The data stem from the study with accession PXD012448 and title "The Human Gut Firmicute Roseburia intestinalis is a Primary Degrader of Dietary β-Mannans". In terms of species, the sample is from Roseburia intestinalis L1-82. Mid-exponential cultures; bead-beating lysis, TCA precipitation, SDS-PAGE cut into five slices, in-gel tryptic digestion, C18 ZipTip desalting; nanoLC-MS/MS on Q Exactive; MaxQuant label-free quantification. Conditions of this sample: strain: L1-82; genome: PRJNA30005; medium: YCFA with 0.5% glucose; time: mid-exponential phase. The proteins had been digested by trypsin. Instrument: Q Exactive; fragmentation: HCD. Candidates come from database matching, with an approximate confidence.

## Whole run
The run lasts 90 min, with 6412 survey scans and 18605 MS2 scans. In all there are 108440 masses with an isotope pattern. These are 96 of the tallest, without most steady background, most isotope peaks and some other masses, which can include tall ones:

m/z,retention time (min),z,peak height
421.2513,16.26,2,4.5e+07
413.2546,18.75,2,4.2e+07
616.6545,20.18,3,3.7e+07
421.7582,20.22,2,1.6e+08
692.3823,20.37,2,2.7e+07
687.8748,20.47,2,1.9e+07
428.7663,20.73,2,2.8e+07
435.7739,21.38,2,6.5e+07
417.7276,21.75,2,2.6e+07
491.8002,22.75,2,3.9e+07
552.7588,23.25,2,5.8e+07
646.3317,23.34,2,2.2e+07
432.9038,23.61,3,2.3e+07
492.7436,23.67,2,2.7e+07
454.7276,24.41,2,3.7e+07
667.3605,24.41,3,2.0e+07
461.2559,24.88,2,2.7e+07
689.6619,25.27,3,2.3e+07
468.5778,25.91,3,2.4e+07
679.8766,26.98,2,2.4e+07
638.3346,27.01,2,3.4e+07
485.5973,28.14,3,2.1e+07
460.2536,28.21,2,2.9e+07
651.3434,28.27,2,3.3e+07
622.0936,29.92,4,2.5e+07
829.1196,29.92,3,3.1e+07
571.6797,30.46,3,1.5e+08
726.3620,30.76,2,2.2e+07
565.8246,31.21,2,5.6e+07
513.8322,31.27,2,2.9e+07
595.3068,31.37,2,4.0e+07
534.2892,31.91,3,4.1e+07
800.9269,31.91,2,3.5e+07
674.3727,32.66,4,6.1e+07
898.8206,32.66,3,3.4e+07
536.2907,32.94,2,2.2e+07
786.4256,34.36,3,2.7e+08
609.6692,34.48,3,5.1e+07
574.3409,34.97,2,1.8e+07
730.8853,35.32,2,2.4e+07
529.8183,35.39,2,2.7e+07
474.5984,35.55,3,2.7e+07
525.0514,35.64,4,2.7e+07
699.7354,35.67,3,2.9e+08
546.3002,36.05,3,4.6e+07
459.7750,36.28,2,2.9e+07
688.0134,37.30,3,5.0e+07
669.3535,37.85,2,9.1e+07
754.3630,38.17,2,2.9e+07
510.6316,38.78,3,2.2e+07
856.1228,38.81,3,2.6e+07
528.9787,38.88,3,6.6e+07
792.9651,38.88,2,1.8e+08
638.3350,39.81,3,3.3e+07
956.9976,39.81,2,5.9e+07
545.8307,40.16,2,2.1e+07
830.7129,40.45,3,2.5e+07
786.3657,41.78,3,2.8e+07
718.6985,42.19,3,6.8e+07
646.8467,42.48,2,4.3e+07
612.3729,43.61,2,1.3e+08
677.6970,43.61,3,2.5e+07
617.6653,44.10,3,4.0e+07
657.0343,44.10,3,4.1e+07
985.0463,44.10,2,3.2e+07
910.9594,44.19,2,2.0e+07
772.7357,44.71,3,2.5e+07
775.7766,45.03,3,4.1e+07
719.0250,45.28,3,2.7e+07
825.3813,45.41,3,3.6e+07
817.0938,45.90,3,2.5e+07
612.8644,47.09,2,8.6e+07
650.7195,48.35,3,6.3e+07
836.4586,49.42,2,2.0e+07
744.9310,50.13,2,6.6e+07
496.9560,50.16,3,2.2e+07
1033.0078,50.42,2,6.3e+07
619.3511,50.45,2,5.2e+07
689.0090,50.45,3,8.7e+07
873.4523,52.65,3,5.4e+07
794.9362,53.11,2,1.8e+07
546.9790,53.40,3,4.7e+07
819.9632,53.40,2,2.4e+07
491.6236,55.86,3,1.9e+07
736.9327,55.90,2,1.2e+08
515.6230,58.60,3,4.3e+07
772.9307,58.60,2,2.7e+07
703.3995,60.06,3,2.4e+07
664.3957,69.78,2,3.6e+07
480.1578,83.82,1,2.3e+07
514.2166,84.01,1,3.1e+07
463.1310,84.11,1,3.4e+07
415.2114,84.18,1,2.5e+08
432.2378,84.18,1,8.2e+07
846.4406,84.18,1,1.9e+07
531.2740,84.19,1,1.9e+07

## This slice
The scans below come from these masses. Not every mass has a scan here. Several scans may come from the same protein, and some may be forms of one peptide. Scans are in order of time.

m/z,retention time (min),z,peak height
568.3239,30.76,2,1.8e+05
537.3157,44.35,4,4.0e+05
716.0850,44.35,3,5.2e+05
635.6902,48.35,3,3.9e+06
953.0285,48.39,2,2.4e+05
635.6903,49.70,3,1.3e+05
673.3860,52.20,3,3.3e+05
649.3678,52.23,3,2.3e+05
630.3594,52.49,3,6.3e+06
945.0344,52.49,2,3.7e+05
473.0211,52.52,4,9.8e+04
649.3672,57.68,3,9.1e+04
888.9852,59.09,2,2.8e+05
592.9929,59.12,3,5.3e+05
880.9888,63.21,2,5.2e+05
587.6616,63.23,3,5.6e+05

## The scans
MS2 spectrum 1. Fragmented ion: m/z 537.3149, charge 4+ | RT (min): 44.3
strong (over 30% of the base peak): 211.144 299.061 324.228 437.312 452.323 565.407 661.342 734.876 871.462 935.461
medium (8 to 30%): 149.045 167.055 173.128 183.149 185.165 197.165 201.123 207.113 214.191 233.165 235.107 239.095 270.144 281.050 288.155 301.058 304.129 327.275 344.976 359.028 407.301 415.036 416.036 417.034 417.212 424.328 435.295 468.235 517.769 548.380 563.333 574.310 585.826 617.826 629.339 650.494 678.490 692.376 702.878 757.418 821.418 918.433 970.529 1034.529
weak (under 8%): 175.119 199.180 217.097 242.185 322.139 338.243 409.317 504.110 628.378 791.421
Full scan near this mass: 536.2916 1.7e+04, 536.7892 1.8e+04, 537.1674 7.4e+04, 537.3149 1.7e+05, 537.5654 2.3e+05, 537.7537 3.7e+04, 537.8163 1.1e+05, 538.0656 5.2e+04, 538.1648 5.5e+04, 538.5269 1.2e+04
Peptide matches:
1) KIPLIIFSSLVNEEM(ox)RIK (0.99)
From: Stage 0 sporulation protein A homolog (cheV, C7G6V9)
Matched peaks:
a2: 214.191
b2: 242.185
internal SSL-18: 270.144
internal SSL: 288.155
internal FSS-18: 304.129
internal FSS: 322.139
internal IPL: 324.228
a4: 424.328
b4-17: 435.295
internal IPLI: 437.312
b4: 452.323
y7^2: 468.235
y8^2: 517.769
b5-17: 548.380
y4: 563.333
b5: 565.407
y9^2: 574.310
y10-64^2: 585.826
y10^2: 617.826
y5-64: 628.378
y11-64^2: 629.339
a6: 650.494
y11^2: 661.342
b6: 678.490
y5: 692.376
y12-64^2: 702.878
y12^2: 734.876
y6-64: 757.418
y13^2: 791.421
y6: 821.418
y7-64: 871.462
y7-17: 918.433
y7: 935.461
y8-64: 970.529
y8: 1034.529

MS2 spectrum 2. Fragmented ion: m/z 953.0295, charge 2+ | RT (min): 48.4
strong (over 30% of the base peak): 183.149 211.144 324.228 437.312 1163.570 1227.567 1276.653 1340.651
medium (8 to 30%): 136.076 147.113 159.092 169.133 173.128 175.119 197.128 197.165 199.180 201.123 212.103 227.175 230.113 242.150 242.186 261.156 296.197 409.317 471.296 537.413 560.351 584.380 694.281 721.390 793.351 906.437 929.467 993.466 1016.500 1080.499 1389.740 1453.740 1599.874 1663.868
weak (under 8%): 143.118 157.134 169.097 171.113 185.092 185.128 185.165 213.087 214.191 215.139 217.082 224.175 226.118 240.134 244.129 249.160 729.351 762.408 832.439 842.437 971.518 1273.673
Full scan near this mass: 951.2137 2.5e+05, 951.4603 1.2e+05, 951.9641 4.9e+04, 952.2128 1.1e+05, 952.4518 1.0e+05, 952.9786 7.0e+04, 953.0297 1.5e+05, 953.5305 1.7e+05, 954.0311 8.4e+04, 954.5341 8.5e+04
Against scan 1, this peptide measures about 241.19 Da lighter. The peaks in common include scan 1's b2. Shifted by that mass: that scan's y7 to 694.281 (y5 here), y8 to 793.351 (y6 here).
Peptide matches:
1) KIPLIIFSSLVNEEM(ox)R (0.99)
From: Stage 0 sporulation protein A homolog (cheV, C7G6V9)
Matched peaks:
y1: 175.119
a2: 214.191
b2-18: 224.175
b2: 242.186
internal IPL: 324.228
internal IPLI: 437.312
internal PLIIF: 584.380
y5: 694.281
y6-64: 729.351
y6: 793.351
y14^2: 832.439
y7-64: 842.437
y7: 906.437
y8-64: 929.467
y8: 993.466
y9-64: 1016.500
y9: 1080.499
y10-64: 1163.570
y10: 1227.567
y11-64: 1276.653
y11: 1340.651
y12-64: 1389.740
y12: 1453.740
y14-64: 1599.874
y14: 1663.868

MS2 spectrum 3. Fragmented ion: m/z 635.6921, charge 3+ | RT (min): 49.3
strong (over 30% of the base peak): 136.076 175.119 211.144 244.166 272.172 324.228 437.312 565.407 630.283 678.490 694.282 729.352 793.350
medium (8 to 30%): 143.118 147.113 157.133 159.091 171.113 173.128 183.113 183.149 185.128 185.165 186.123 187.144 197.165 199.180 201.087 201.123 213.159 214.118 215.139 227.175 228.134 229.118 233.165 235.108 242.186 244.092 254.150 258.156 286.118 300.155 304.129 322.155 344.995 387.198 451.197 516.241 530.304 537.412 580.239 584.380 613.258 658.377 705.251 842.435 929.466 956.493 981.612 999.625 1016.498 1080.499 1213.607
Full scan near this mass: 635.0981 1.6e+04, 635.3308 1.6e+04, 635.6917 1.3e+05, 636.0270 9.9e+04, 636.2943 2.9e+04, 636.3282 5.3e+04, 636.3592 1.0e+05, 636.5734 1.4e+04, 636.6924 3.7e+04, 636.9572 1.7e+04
The same neutral mass as scan 2, in a different charge state. Recurring here: that scan's b2, y1, y5, y6 and y9.
Peptide matches:
1) KIPLIIFSSLVNEEM(ox)R (0.99)
From: Stage 0 sporulation protein A homolog (cheV, C7G6V9)
Matched peaks:
y1: 175.119
b2: 242.186
y2-64: 258.156
y2: 322.155
internal IPL: 324.228
y3-64: 387.198
internal IPLI: 437.312
y3: 451.197
y4-64: 516.241
a5: 537.412
b5: 565.407
y4: 580.239
internal PLIIF: 584.380
y5-64: 630.283
b6: 678.490
y5: 694.282
y6-64: 729.352
y6: 793.350
y7-64: 842.435
y8-64: 929.466
b9-18: 981.612
b9: 999.625
y9-64: 1016.498
y9: 1080.499

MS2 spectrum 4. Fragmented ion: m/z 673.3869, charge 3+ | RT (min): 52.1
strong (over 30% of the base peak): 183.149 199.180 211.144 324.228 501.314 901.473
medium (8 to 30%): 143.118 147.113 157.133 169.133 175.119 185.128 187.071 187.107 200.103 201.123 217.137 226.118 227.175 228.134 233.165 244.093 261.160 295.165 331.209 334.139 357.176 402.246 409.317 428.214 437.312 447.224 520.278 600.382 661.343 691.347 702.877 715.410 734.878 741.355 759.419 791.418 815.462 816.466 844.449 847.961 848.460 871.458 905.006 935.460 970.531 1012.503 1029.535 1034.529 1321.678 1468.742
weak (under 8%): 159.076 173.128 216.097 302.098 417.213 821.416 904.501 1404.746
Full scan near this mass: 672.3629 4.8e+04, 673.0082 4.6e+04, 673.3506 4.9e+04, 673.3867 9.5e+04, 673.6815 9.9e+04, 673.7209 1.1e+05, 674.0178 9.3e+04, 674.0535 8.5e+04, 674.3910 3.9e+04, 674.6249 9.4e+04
Compared with scan 1, the neutral mass is about 128.09 Da lighter. Shared peaks include that scan's y6, y7, y8, y11^2, y12^2 and y13^2. Shifted by that mass: scan 1's b4 to 324.228 (b3 here), b5 to 437.312 (b4 here).
Peptide matches:
1) IPLIIFSSLVNEEM(ox)RIK (0.99)
From: Stage 0 sporulation protein A homolog (cheV, C7G6V9)
Matched peaks:
y1: 147.113
a2: 183.149
b2: 211.144
b3: 324.228
a4: 409.317
b4: 437.312
y11^2: 661.343
y12-64^2: 702.877
y12^2: 734.878
y13-64^2: 759.419
y13^2: 791.418
y6: 821.416
y14^2: 847.961
y14^2 iso1: 848.460
b15-17^2: 871.458
y15^2: 904.501
y15^2 iso1: 905.006
y7: 935.460
y8-64: 970.531
y8: 1034.529
y11: 1321.678
y12-64: 1404.746
y12: 1468.742

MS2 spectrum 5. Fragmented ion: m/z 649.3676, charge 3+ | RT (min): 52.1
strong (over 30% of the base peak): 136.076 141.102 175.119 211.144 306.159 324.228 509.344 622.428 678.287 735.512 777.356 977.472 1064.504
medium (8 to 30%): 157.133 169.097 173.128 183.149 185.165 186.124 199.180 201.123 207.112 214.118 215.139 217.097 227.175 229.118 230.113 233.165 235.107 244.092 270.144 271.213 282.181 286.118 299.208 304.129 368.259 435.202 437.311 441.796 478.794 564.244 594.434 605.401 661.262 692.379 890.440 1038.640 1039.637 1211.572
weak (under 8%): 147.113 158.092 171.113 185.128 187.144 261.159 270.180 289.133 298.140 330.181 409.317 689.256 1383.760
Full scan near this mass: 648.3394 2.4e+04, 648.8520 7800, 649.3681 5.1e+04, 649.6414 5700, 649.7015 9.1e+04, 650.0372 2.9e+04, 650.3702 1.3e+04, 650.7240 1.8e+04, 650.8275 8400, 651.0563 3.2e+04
Peptide matches:
1) (cam)-KIPLIIFSSLVNEEMR (0.80)
2) K(cam)IPLIIFSSLVNEEMR (0.10)
The doubt is over which residue is modified.
From: Stage 0 sporulation protein A homolog (cheV, C7G6V9)
Matched peaks for the first candidate:
b2-18^2: 141.102
y1-17: 158.092
internal SL-28: 173.128
y1: 175.119
internal IP-28: 183.149
b1: 186.124
internal LI-28: 199.180
internal SL: 201.123
internal FS-28: 207.112
internal IP: 211.144
internal VN: 214.118
internal FS-18: 217.097
internal LI: 227.175
internal IF-28: 233.165
internal FS: 235.107
internal NE: 244.092
internal IF: 261.159
a2: 271.213
b2-17: 282.181
y2-17: 289.133
b2: 299.208
y2: 306.159
internal IPL: 324.228
b6^2: 368.259
y3: 435.202
internal IPLI: 437.311
b7^2: 441.796
b4: 509.344
y4: 564.244
a5: 594.434
b5-17: 605.401
b5: 622.428
y5-17: 661.262
y5: 678.287
b6: 735.512
y6: 777.356
y7: 890.440
y8: 977.472
b9-18: 1038.640
b9-18 iso1: 1039.637
y9: 1064.504
y10: 1211.572

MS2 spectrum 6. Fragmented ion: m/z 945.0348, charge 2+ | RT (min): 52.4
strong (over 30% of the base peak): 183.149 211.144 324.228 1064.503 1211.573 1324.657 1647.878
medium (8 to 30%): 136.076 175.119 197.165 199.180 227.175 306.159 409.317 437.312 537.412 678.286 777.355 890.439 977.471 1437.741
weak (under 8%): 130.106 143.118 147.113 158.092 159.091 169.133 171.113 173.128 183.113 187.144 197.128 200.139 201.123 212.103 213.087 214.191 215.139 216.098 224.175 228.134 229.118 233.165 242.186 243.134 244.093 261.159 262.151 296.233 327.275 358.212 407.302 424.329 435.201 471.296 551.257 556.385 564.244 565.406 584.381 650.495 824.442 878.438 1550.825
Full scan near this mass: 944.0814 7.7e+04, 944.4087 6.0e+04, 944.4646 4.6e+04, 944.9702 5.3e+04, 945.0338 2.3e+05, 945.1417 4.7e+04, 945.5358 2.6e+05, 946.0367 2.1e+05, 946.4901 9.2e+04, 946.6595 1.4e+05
Compared with scan 2, this peptide measures about 15.99 Da lighter. Shared peaks include scan 2's b2 and y1. Shifted by that mass: scan 2's y5 to 678.286, y6 to 777.355, y7 to 890.439, y8 to 977.471, y9 to 1064.503.
Peptide matches:
1) KIPLIIFSSLVNEEMR (0.99)
From: Stage 0 sporulation protein A homolog (cheV, C7G6V9)
Matched peaks:
y1-17: 158.092
internal SL-28: 173.128
y1: 175.119
internal SL-18: 183.113
internal IP-28: 183.149
internal LI-28: 199.180
internal SL: 201.123
internal IP: 211.144
a2: 214.191
internal NE-28: 216.098
b2-18: 224.175
internal LI: 227.175
internal IF-28: 233.165
b2: 242.186
internal NE: 244.093
internal IF: 261.159
y2: 306.159
internal IPL: 324.228
y3: 435.201
internal IPLI: 437.312
a5: 537.412
y4: 564.244
b5: 565.406
internal PLIIF: 584.381
y5: 678.286
y6: 777.355
y14^2: 824.442
y7: 890.439
y8: 977.471
y9: 1064.503
y10: 1211.573
y11: 1324.657
y12: 1437.741
y13: 1550.825
y14: 1647.878

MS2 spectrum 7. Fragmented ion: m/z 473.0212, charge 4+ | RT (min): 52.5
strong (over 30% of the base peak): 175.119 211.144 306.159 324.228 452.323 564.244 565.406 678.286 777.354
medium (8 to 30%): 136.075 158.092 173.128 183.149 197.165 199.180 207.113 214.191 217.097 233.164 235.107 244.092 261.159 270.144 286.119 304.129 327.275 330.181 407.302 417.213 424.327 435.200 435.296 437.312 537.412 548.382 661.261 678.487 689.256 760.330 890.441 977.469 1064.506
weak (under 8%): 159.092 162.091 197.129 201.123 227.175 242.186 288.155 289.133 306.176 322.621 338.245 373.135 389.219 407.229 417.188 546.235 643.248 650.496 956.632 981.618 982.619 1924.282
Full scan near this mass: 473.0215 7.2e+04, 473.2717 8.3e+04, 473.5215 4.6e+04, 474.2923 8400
The same neutral mass as scan 6, at another charge and at about the same time. The peaks in common include scan 6's y2, y3, y4, y5, y6, y7, y8 and y9.
Peptide matches:
1) KIPLIIFSSLVNEEMR (0.99)
From: Stage 0 sporulation protein A homolog (cheV, C7G6V9)
Matched peaks:
y1-17: 158.092
internal SL-28: 173.128
y1: 175.119
internal IP-28: 183.149
internal LI-28: 199.180
internal SL: 201.123
internal FS-28: 207.113
internal IP: 211.144
a2: 214.191
internal FS-18: 217.097
internal LI: 227.175
internal IF-28: 233.164
internal FS: 235.107
b2: 242.186
internal NE: 244.092
internal IF: 261.159
internal SSL-18: 270.144
internal SSL: 288.155
y2-17: 289.133
y2: 306.159
internal IPL: 324.228
internal NEE: 373.135
y3-18: 417.188
a4: 424.327
y3: 435.200
b4-17: 435.296
internal IPLI: 437.312
b4: 452.323
a5: 537.412
y4-18: 546.235
b5-17: 548.382
y4: 564.244
b5: 565.406
a6: 650.496
y5-17: 661.261
y5: 678.286
b6: 678.487
y6-17: 760.330
y6: 777.354
y7: 890.441
y8: 977.469
b9-18: 981.618
b9-18 iso1: 982.619
y9: 1064.506

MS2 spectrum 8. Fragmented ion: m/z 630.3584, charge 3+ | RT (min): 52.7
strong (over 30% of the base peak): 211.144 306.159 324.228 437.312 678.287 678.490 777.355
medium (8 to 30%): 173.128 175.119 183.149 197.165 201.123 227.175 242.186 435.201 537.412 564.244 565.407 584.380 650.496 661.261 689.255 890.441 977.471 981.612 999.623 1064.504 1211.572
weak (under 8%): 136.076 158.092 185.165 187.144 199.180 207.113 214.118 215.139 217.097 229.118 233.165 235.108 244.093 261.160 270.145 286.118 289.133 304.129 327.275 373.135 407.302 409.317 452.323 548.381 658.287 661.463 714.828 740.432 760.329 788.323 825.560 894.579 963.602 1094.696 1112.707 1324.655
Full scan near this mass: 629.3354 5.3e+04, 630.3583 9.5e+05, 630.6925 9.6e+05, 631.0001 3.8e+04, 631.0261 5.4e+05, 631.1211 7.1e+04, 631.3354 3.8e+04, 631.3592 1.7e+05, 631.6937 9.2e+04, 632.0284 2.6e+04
Same neutral mass as scan 6, at another charge and at about the same time. Recurring here: that scan's y4, y5, y6, y7, y8, y9, y10 and y11.
Peptide matches:
1) KIPLIIFSSLVNEEMR (0.99)
From: Stage 0 sporulation protein A homolog (cheV, C7G6V9)
Matched peaks:
y1-17: 158.092
internal SL-28: 173.128
y1: 175.119
internal IP-28: 183.149
internal LI-28: 199.180
internal SL: 201.123
internal FS-28: 207.113
internal IP: 211.144
internal VN: 214.118
internal FS-18: 217.097
internal LI: 227.175
internal IF-28: 233.165
internal FS: 235.108
b2: 242.186
internal NE: 244.093
internal IF: 261.160
y2-17: 289.133
y2: 306.159
internal IPL: 324.228
internal NEE: 373.135
y3: 435.201
internal IPLI: 437.312
b4: 452.323
a5: 537.412
b5-17: 548.381
y4: 564.244
b5: 565.407
internal PLIIF: 584.380
a6: 650.496
y5-17: 661.261
b6-17: 661.463
y5: 678.287
b6: 678.490
y6-17: 760.329
y6: 777.355
b7: 825.560
y7: 890.441
b8-18: 894.579
y8: 977.471
b9-18: 981.612
b9: 999.623
y9: 1064.504
b10-18: 1094.696
b10: 1112.707
y10: 1211.572
y11: 1324.655

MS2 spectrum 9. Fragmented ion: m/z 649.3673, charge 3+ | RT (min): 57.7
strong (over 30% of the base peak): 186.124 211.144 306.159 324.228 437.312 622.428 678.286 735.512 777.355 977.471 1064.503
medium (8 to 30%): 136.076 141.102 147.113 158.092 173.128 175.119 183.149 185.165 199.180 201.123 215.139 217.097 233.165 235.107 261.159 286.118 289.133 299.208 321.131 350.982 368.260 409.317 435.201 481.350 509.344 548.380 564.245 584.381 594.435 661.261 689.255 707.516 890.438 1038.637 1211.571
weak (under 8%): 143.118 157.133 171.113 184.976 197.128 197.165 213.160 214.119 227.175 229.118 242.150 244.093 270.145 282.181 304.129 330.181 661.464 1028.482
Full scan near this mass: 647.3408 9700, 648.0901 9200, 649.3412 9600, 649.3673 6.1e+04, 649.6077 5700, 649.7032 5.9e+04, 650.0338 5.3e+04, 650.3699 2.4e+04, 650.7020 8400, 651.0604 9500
Compared with scan 7, the neutral mass is about 57.02 Da heavier. Recurring here: scan 7's y2, y3, y4, y5, y6, y7, y8 and y9. Shifted by that mass: that scan's b2 to 299.208, b4 to 509.344, b5 to 622.428, b6 to 735.512.
Peptide matches:
1) (cam)-KIPLIIFSSLVNEEMR (0.65)
2) K(cam)IPLIIFSSLVNEEMR (0.25)
The doubt is over which residue is modified.
From: Stage 0 sporulation protein A homolog (cheV, C7G6V9)
Matched peaks for the first candidate:
b2-18^2: 141.102
y1-17: 158.092
internal SL-28: 173.128
y1: 175.119
internal IP-28: 183.149
internal LV-28: 185.165
b1: 186.124
internal LI-28: 199.180
internal SL: 201.123
internal IP: 211.144
internal LV: 213.160
internal VN: 214.119
internal FS-18: 217.097
internal LI: 227.175
internal IF-28: 233.165
internal FS: 235.107
internal NE: 244.093
internal IF: 261.159
b2-17: 282.181
y2-17: 289.133
b2: 299.208
y2: 306.159
internal IPL: 324.228
b6^2: 368.260
y3: 435.201
internal IPLI: 437.312
a4: 481.350
b4: 509.344
y4: 564.245
internal PLIIF: 584.381
a5: 594.435
b5: 622.428
y5-17: 661.261
y5: 678.286
a6: 707.516
b6: 735.512
y6: 777.355
y7: 890.438
y8: 977.471
b9-18: 1038.637
y9: 1064.503
y10: 1211.571

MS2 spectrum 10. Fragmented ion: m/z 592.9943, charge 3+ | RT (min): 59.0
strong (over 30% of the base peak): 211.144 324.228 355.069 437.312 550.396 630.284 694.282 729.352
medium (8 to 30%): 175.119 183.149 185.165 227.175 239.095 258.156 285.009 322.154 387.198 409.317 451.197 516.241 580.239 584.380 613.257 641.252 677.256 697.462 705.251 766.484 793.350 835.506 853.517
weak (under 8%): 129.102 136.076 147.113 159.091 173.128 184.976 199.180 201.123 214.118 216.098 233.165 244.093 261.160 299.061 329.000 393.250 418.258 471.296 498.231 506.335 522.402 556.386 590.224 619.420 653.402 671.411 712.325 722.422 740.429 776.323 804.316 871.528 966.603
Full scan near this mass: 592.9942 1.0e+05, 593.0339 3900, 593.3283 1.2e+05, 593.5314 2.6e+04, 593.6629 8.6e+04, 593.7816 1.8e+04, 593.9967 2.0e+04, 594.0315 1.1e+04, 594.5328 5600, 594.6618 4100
Against scan 2, this peptide measures about 128.08 Da lighter. Recurring here: that scan's y1, y5 and y6.
Peptide matches:
1) IPLIIFSSLVNEEM(ox)R (0.98)
From: Stage 0 sporulation protein A homolog (cheV, C7G6V9)
Matched peaks:
internal SL-28: 173.128
y1: 175.119
a2: 183.149
internal LI-28: 199.180
internal SL: 201.123
b2: 211.144
internal VN: 214.118
internal NE-28: 216.098
internal LI: 227.175
internal IF-28: 233.165
internal NE: 244.093
y2-64: 258.156
internal IF: 261.160
y2: 322.154
b3: 324.228
y3-64: 387.198
a4: 409.317
b4: 437.312
y3: 451.197
y4-64: 516.241
a5: 522.402
b5: 550.396
y4: 580.239
internal PLIIF: 584.380
y5-64: 630.284
internal PLIIFS: 671.411
y5-17: 677.256
y5: 694.282
b6: 697.462
y6-64: 729.352
b7-18: 766.484
y6-17: 776.323
y6: 793.350
b8-18: 853.517
b8: 871.528
b9-18: 966.603

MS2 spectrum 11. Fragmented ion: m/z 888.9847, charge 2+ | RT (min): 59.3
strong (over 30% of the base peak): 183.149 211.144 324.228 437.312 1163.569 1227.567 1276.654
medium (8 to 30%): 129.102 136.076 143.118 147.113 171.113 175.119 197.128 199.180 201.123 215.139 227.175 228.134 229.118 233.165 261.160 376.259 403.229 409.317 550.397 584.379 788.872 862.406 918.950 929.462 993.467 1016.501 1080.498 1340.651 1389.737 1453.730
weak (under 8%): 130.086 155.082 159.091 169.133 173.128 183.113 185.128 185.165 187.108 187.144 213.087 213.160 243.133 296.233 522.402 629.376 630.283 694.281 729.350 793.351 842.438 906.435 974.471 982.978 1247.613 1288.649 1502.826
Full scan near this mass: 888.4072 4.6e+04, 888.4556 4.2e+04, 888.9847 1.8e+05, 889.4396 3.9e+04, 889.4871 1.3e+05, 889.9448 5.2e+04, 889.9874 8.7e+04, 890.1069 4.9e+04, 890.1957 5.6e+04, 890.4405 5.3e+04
Same neutral mass as scan 10, at another charge and at about the same time. The peaks in common include scan 10's b2, b3, b4, b5, y1, y5 and y6.
Peptide matches:
1) IPLIIFSSLVNEEM(ox)R (0.99)
From: Stage 0 sporulation protein A homolog (cheV, C7G6V9)
Matched peaks:
internal SL-28: 173.128
y1: 175.119
internal SL-18: 183.113
a2: 183.149
internal LV-28: 185.165
internal LI-28: 199.180
internal SL: 201.123
b2: 211.144
internal LV: 213.160
internal LI: 227.175
internal IF-28: 233.165
internal IF: 261.160
a3: 296.233
b3: 324.228
a4: 409.317
b4: 437.312
a5: 522.402
b5: 550.397
internal PLIIF: 584.379
y5-64: 630.283
y5: 694.281
y6-64: 729.350
y6: 793.351
y7-64: 842.438
y7: 906.435
y8-64: 929.462
y8: 993.467
y9-64: 1016.501
y9: 1080.498
y10-64: 1163.569
y10: 1227.567
y11-64: 1276.654
y11: 1340.651
y12-64: 1389.737
y12: 1453.730
y13-64: 1502.826

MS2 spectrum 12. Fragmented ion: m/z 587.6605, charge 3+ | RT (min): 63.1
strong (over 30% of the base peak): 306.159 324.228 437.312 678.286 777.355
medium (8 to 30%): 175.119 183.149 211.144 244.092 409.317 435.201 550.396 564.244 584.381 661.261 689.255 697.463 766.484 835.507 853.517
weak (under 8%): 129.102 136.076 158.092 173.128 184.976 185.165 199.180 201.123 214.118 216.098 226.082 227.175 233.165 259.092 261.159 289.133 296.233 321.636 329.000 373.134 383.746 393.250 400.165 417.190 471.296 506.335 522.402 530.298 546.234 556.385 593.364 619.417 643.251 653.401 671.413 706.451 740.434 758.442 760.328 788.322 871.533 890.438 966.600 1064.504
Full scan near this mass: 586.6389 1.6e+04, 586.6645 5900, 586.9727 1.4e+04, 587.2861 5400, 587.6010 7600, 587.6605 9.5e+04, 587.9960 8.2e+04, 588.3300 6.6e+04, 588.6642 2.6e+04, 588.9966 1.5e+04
Relative to scan 11, this peptide measures about 16.00 Da lighter. Shared peaks include scan 11's b2, b3, b4, b5 and y1. Shifted by that mass: scan 11's y5 to 678.286, y6 to 777.355, y7 to 890.438, y9 to 1064.504.
Peptide matches:
1) IPLIIFSSLVNEEMR (0.99)
From: Stage 0 sporulation protein A homolog (cheV, C7G6V9)
Matched peaks:
y1-17: 158.092
internal SL-28: 173.128
y1: 175.119
a2: 183.149
internal LI-28: 199.180
internal SL: 201.123
b2: 211.144
internal VN: 214.118
internal NE-28: 216.098
internal NE-18: 226.082
internal LI: 227.175
internal IF-28: 233.165
internal NE: 244.092
internal EE: 259.092
internal IF: 261.159
y2-17: 289.133
a3: 296.233
y2: 306.159
b3: 324.228
internal NEE: 373.134
a4: 409.317
y3-18: 417.190
y3: 435.201
b4: 437.312
a5: 522.402
y4-18: 546.234
b5: 550.396
y4: 564.244
internal PLIIF: 584.381
y5-17: 661.261
internal PLIIFS: 671.413
y5: 678.286
b6: 697.463
y6-17: 760.328
b7-18: 766.484
y6: 777.355
b8-18: 853.517
b8: 871.533
y7: 890.438
b9-18: 966.600
y9: 1064.504

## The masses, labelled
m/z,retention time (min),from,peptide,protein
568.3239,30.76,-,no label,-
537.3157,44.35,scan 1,KIPLIIFSSLVNEEM(ox)RIK,cheV
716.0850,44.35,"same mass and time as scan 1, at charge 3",KIPLIIFSSLVNEEM(ox)RIK,cheV
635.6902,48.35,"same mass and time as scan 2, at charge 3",KIPLIIFSSLVNEEM(ox)R,cheV
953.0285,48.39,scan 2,KIPLIIFSSLVNEEM(ox)R,cheV
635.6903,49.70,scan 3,KIPLIIFSSLVNEEM(ox)R,cheV
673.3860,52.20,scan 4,IPLIIFSSLVNEEM(ox)RIK,cheV
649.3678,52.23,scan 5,(cam)-KIPLIIFSSLVNEEMR (site uncertain),cheV
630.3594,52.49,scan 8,KIPLIIFSSLVNEEMR,cheV
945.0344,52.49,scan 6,KIPLIIFSSLVNEEMR,cheV
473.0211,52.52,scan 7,KIPLIIFSSLVNEEMR,cheV
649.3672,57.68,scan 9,(cam)-KIPLIIFSSLVNEEMR (site uncertain),cheV
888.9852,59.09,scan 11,IPLIIFSSLVNEEM(ox)R,cheV
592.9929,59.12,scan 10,IPLIIFSSLVNEEM(ox)R,cheV
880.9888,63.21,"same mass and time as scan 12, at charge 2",IPLIIFSSLVNEEMR,cheV
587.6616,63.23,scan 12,IPLIIFSSLVNEEMR,cheV

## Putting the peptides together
- Scans 1, 2, 3, 4, 5, 6, 7, 8, 9, 10, 11 and 12: 4 peptides of Stage 0 sporulation protein A homolog (cheV, C7G6V9). These scans cover residues 254-271 of its 302 residues.